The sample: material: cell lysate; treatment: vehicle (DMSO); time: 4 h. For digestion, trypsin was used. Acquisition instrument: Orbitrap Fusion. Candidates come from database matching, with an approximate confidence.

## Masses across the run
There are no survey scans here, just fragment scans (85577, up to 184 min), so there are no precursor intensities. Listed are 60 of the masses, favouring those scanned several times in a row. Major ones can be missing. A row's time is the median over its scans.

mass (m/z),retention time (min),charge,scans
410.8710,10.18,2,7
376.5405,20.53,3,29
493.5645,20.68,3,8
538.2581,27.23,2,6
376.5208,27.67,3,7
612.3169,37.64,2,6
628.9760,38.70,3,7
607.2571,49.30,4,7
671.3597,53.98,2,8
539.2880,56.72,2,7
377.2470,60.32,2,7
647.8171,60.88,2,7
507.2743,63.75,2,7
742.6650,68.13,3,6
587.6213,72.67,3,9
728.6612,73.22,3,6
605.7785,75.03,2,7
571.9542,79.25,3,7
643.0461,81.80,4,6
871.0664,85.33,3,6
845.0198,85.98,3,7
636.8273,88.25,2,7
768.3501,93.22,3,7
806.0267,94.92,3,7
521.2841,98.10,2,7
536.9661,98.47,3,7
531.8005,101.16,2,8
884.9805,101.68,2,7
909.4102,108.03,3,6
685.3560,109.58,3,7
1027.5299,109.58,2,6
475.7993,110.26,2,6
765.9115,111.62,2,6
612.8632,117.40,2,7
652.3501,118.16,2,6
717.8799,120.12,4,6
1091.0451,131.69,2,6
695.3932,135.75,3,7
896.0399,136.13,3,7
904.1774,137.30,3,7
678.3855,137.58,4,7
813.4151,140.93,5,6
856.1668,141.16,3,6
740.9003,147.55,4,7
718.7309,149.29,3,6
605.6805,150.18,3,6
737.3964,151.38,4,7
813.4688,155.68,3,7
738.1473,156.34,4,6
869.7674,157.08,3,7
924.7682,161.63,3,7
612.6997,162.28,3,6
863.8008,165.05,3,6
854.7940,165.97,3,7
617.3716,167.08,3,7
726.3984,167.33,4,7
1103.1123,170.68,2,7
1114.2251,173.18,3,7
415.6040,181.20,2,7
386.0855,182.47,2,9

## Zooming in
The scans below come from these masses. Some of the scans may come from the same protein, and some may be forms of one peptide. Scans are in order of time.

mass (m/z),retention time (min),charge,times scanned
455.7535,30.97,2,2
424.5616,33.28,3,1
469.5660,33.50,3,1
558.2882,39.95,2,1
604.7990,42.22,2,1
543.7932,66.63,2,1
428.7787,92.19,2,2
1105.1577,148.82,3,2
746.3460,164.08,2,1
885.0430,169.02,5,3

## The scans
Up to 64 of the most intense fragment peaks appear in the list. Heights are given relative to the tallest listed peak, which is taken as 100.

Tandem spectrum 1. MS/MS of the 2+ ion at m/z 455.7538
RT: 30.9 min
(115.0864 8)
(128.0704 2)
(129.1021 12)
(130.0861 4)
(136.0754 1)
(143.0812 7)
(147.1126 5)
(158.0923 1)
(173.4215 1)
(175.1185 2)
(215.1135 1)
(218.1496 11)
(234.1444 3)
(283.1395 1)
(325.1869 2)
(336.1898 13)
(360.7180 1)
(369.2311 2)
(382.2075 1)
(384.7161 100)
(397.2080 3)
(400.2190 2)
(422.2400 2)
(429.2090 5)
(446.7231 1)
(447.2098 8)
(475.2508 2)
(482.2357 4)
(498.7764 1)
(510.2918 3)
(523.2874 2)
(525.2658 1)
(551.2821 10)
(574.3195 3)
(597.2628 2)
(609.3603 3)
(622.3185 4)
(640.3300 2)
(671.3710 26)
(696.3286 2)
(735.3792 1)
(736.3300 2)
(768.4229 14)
Candidate sequences:
#1 AAPPVQEAK: 0.99
Protein: Translation initiation factor IF-2 (CLOSTASPAR_03904, C0D3R3, [Clostridium] asparagiforme)
Fragment ions: a2 at 115.09 | y1-H2O at 129.10 | y1-NH3 at 130.09 | b2 at 143.08 | y1 at 147.11 | y2 at 218.15 | int(PVQ) at 325.19 | y6^2+ at 336.19 | y7^2+ at 384.72 | int(PPVQ) at 422.24 | y4 at 475.25 | int(PVQEA) at 525.27 | int(PPVQE) at 551.28 | y5 at 574.32 | int(PPVQEA) at 622.32 | y6 at 671.37 | y7 at 768.42

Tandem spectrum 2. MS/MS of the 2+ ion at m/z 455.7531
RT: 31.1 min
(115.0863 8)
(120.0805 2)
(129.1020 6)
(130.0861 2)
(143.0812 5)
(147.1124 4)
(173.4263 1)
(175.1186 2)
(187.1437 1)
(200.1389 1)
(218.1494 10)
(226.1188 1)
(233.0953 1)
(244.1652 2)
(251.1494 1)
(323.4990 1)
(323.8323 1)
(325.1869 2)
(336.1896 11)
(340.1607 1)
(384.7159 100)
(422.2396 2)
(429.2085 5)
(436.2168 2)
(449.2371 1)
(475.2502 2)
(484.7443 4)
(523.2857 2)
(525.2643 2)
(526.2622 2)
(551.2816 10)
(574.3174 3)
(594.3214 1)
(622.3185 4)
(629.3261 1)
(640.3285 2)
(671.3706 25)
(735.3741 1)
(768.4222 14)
Same precursor as scan 1 and at about the same time. The peaks in common include scan 1's y1, y2, y4, y5, y6, y6^2+, y7 and y7^2+.
Candidate sequences:
#1 AAPPVQEAK: 0.99
Protein: Translation initiation factor IF-2 (CLOSTASPAR_03904, C0D3R3, [Clostridium] asparagiforme)
Fragment ions: a2 at 115.09 | y1-H2O at 129.10 | y1-NH3 at 130.09 | b2 at 143.08 | y1 at 147.11 | y2-H2O at 200.14 | y2 at 218.15 | int(PVQ) at 325.19 | y6^2+ at 336.19 | y7^2+ at 384.72 | int(PPVQ) at 422.24 | y4 at 475.25 | int(PVQEA) at 525.26 | int(PPVQE) at 551.28 | y5 at 574.32 | int(PPVQEA) at 622.32 | y6 at 671.37 | y7 at 768.42

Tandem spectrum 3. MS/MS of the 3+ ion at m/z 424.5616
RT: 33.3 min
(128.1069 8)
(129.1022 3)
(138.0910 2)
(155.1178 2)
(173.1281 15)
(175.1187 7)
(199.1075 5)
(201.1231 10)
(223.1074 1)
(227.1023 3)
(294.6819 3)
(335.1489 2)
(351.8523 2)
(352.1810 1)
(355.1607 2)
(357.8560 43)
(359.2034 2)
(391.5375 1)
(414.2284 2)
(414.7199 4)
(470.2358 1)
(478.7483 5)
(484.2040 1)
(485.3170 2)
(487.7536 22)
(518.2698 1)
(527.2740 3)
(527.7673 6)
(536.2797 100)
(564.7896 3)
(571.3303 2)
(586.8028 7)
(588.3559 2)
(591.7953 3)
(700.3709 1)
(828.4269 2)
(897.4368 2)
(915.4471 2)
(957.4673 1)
Candidate sequences:
#1 VTPEQESAVRR: 0.99
Protein: Translation initiation factor IF-2 (CLOSTASPAR_03904, C0D3R3, [Clostridium] asparagiforme)
Fragment ions: a2 at 173.13 | y1 at 175.12 | int(TP) at 199.11 | b2 at 201.12 | int(PE) at 227.10 | y5^2+ at 294.68 | int(PEQ) at 355.16 | y9^3+ at 357.86 | y6^2+ at 359.20 | y10^3+ at 391.54 | y7-H2O^2+ at 414.23 | y7-NH3^2+ at 414.72 | y8-H2O^2+ at 478.75 | int(PEQE) at 484.20 | y8^2+ at 487.75 | y9-H2O^2+ at 527.27 | y9-NH3^2+ at 527.77 | y9^2+ at 536.28 | y5-NH3 at 571.33 | y10^2+ at 586.80 | y5 at 588.36 | y6-NH3 at 700.37 | y7-NH3 at 828.43 | y8-NH3 at 957.47

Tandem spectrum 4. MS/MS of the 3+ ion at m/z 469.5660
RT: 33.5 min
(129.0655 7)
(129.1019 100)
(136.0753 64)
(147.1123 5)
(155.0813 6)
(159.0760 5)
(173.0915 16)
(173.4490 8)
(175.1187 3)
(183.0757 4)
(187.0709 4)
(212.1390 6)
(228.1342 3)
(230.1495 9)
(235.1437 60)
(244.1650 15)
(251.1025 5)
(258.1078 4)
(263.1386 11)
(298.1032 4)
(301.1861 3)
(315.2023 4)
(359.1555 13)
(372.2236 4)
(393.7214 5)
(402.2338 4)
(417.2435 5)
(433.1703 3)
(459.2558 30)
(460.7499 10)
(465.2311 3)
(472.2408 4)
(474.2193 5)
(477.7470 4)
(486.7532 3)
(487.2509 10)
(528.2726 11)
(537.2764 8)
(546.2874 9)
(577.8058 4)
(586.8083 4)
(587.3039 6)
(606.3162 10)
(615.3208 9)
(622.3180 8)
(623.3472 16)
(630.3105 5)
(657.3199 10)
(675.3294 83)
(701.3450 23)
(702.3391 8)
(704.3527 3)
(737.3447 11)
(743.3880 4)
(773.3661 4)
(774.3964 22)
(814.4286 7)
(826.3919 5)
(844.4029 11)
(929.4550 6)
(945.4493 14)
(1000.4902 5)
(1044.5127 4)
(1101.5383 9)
Candidate sequences: not identified
Several fragments fit a peptide of similar m/z: EADYGSAPK (2+, m/z 469.22): y1 at 147.11 | y2 at 244.17 | y3 at 315.20 | y4 at 402.23 | y5 at 459.26 | y6 at 622.32 | y7 at 737.34

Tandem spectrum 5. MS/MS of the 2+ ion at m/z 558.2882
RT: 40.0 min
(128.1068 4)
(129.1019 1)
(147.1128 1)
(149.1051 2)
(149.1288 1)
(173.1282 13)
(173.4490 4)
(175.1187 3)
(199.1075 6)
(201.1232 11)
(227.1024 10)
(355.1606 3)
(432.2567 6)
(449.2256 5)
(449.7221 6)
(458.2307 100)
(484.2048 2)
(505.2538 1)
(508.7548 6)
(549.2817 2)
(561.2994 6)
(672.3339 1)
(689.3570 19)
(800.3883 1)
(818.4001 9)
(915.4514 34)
Relative to scan 3, this peptide measures about 156.10 Da lighter. Shared peaks include scan 3's b2 and y1. Moved by the same mass, divided by the ion's charge: scan 3's y5 to 432.26 (y4 here), y9^2+ to 458.23 (y8^2+ here), y10^2+ to 508.75 (y9^2+ here).
Candidate sequences:
#1 VTPEQESAVR: 0.99
Protein: Translation initiation factor IF-2 (CLOSTASPAR_03904, C0D3R3, [Clostridium] asparagiforme)
Fragment ions: a2 at 173.13 | y1 at 175.12 | int(TP) at 199.11 | b2 at 201.12 | int(PE) at 227.10 | int(PEQ) at 355.16 | y4 at 432.26 | y8-H2O^2+ at 449.23 | y8^2+ at 458.23 | int(PEQE) at 484.20 | y9^2+ at 508.75 | parent-H2O^2+ at 549.28 | y5 at 561.30 | y6-NH3 at 672.33 | y6 at 689.36 | y7-H2O at 800.39 | y7 at 818.40 | y8 at 915.45

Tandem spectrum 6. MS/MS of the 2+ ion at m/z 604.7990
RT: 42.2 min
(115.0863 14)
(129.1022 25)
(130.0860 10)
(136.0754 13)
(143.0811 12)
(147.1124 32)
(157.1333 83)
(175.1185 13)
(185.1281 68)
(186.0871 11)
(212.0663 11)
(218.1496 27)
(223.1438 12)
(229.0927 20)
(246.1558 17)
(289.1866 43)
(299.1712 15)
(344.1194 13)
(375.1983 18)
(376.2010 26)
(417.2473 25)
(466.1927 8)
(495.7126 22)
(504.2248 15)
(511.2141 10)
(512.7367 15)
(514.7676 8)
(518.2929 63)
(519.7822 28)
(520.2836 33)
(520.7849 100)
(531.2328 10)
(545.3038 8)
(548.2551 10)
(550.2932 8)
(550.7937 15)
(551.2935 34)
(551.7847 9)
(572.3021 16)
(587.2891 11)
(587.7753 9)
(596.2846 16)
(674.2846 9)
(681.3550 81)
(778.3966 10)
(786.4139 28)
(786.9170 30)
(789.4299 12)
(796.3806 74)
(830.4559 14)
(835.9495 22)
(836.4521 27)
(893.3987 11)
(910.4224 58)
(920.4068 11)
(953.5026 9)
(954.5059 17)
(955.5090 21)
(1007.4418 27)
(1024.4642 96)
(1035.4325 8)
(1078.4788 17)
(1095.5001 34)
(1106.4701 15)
Candidate sequences:
#1 LANNDYTQAAK: 0.99
Protein: Glucose PTS transporter subunit EIIB (WMQ36_30345, A0ABV1DHH8, Enterocloster hominis)
Fragment ions: int(AA-CO) at 115.09 | y1-H2O at 129.10 | y1-NH3 at 130.09 | imm Y at 136.08 | int(AA) at 143.08 | y1 at 147.11 | a2 at 157.13 | b2 at 185.13 | int(AN) at 186.09 | y2 at 218.15 | int(NN) at 229.09 | y3 at 289.19 | b3 at 299.17 | int(NND) at 344.12 | y4 at 417.25 | y9-NH3^2+ at 504.22 | b5-NH3 at 511.21 | y9^2+ at 512.74 | y5 at 518.29 | y10^2+ at 548.26 | parent-NH3^2+ at 596.28 | y6 at 681.36 | y7 at 796.38 | y8-NH3 at 893.40 | y8 at 910.42 | b8 at 920.41 | y9-NH3 at 1007.44 | y9 at 1024.46 | y10-NH3 at 1078.48 | y10 at 1095.50

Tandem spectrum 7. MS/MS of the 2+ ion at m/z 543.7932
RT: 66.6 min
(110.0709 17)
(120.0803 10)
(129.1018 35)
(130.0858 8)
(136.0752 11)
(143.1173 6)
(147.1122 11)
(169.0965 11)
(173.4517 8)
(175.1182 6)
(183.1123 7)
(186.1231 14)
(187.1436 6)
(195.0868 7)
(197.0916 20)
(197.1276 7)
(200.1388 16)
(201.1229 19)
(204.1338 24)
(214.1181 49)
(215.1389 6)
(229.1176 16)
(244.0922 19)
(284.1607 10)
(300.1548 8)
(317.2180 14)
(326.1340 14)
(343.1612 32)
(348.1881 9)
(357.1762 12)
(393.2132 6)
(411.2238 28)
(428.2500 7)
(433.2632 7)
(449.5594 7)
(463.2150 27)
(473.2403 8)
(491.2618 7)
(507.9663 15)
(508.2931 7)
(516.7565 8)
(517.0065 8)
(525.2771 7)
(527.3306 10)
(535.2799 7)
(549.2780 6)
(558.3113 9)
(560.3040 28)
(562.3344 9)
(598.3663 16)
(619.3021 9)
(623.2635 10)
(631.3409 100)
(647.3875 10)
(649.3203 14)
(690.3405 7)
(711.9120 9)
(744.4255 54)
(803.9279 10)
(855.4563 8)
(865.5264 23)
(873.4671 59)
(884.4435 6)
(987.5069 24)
Candidate sequences:
#1 VNELANELGK: 0.99
Protein: Translation initiation factor IF-2 (CLOSTASPAR_03904, C0D3R3, [Clostridium] asparagiforme)
Fragment ions: y1-H2O at 129.10 | y1-NH3 at 130.09 | y1 at 147.11 | a2 at 186.12 | b2-NH3 at 197.09 | y2 at 204.13 | b2 at 214.12 | int(NE) at 244.09 | int(ELG) at 300.15 | y3 at 317.22 | b3-NH3 at 326.13 | b3 at 343.16 | int(NEL) at 357.18 | y4-H2O at 428.25 | parent-NH3^2+ at 535.28 | y5 at 560.30 | y6 at 631.34 | y7 at 744.43 | y8-H2O at 855.46 | y8 at 873.47 | y9 at 987.51

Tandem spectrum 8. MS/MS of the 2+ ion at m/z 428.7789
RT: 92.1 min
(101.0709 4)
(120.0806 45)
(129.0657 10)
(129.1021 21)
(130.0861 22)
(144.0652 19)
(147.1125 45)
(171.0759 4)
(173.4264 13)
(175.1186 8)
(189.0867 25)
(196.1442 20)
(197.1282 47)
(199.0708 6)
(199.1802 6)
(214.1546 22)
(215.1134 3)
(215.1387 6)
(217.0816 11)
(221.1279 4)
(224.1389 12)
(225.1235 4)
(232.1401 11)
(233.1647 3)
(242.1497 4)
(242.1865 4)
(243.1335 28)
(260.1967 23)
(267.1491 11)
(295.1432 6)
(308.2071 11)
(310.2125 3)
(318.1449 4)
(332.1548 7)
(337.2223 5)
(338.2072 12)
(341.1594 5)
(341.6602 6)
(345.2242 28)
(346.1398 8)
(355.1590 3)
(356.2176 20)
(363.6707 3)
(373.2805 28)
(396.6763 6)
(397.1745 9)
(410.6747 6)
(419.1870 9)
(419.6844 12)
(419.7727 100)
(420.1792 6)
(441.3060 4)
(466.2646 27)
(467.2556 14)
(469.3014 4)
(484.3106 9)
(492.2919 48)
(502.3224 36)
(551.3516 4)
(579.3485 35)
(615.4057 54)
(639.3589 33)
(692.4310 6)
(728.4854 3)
Candidate sequences:
#1 QILELIK: 0.98
Protein: Translation initiation factor IF-2 (CLOSTASPAR_03904, C0D3R3, [Clostridium] asparagiforme)
Fragment ions: a1 at 101.07 | y1-H2O at 129.10 | y1-NH3 at 130.09 | y1 at 147.11 | a2 at 214.15 | int(LE-CO) at 215.14 | b2-H2O at 224.14 | b2-NH3 at 225.12 | b2 at 242.15 | y2-H2O at 242.19 | int(LE) at 243.13 | y2 at 260.20 | y5^2+ at 308.21 | b3-H2O at 337.22 | b3-NH3 at 338.21 | int(ILE) at 356.22 | y3 at 373.28 | parent-H2O^2+ at 419.77 | b4-H2O at 466.26 | int(ILEL) at 469.30 | y4-H2O at 484.31 | y4 at 502.32 | b5-H2O at 579.35 | y5 at 615.41 | b6-H2O at 692.43 | y6 at 728.49

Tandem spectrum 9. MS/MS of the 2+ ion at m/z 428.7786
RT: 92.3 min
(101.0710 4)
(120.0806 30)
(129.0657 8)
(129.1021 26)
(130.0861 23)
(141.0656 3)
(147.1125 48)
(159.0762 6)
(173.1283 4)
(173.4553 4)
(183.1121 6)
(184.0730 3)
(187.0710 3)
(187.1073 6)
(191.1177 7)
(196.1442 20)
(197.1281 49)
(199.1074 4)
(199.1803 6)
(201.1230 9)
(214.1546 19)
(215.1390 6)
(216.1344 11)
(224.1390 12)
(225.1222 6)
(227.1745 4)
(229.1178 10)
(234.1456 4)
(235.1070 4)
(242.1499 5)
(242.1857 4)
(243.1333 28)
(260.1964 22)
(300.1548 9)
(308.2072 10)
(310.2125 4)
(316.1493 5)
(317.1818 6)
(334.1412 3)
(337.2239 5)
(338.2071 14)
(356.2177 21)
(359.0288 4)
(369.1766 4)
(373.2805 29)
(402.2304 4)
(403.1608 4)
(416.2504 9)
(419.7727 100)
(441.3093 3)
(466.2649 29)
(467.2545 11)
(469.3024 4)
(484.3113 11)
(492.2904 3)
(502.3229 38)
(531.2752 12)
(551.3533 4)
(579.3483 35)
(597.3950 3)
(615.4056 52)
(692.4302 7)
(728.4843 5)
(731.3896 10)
Same precursor as scan 8 and at about the same time. The peaks in common include that scan's b2, y1, y2, y3, y4, y5, y5^2+ and y6.
Candidate sequences:
#1 QILELIK: 0.98
Protein: Translation initiation factor IF-2 (CLOSTASPAR_03904, C0D3R3, [Clostridium] asparagiforme)
Fragment ions: a1 at 101.07 | y1-H2O at 129.10 | y1-NH3 at 130.09 | y1 at 147.11 | int(IL-CO) at 199.18 | a2 at 214.15 | int(LE-CO) at 215.14 | b2-H2O at 224.14 | b2-NH3 at 225.12 | int(IL) at 227.17 | b2 at 242.15 | y2-H2O at 242.19 | int(LE) at 243.13 | y2 at 260.20 | y5^2+ at 308.21 | b3-H2O at 337.22 | b3-NH3 at 338.21 | int(ILE) at 356.22 | y3 at 373.28 | parent-H2O^2+ at 419.77 | b4-H2O at 466.26 | b4-NH3 at 467.25 | int(ILEL) at 469.30 | y4-H2O at 484.31 | y4 at 502.32 | b5-H2O at 579.35 | y5-H2O at 597.40 | y5 at 615.41 | b6-H2O at 692.43 | y6 at 728.48

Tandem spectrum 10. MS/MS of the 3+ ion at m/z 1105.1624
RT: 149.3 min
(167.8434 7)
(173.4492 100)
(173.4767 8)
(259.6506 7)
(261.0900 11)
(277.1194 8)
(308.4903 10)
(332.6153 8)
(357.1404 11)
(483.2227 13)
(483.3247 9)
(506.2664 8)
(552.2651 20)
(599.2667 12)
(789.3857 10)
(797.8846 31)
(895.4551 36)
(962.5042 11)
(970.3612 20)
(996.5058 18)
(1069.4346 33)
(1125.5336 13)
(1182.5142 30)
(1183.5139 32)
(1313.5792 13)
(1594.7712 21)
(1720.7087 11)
Candidate sequences: no confident match

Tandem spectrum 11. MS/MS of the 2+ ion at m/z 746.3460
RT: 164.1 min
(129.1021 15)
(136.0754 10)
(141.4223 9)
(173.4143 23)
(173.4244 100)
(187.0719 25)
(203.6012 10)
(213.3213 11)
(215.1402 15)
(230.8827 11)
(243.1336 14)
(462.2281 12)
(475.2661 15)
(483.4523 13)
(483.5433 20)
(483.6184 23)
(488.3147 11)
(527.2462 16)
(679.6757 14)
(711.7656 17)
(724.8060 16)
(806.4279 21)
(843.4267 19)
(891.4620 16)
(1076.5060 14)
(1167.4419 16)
Candidate sequences: none found

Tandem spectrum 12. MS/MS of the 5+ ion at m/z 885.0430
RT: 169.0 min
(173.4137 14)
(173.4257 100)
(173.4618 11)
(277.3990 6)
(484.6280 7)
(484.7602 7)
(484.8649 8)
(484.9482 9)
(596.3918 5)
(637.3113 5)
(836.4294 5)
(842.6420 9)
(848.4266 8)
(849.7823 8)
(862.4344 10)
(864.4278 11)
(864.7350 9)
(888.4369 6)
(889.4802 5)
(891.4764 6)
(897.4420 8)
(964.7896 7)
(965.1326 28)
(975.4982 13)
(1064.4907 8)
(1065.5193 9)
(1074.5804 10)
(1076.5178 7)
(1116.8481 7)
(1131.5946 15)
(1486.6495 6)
Candidate sequences: not identified

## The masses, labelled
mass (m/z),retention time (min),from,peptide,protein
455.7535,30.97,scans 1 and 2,AAPPVQEAK,Translation initiation factor IF-2 (C0D3R3)
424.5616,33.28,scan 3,VTPEQESAVRR,Translation initiation factor IF-2 (C0D3R3)
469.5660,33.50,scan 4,unlabelled,-
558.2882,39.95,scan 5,VTPEQESAVR,Translation initiation factor IF-2 (C0D3R3)
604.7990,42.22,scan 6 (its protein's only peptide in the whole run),LANNDYTQAAK,Glucose PTS transporter subunit EIIB (A0ABV1DHH8) (rests on one peptide)
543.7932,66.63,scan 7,VNELANELGK,Translation initiation factor IF-2 (C0D3R3)
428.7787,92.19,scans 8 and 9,QILELIK,Translation initiation factor IF-2 (C0D3R3)
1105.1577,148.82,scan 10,unlabelled,-
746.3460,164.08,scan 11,unlabelled,-
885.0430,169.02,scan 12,unlabelled,-

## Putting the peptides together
- Scans 1, 2, 3, 5, 7, 8 and 9: 5 peptides of Translation initiation factor IF-2 (CLOSTASPAR_03904, C0D3R3, [Clostridium] asparagiforme). These scans cover residues 3-12, 16-22, 36-46 and 62-70 of its 128 residues.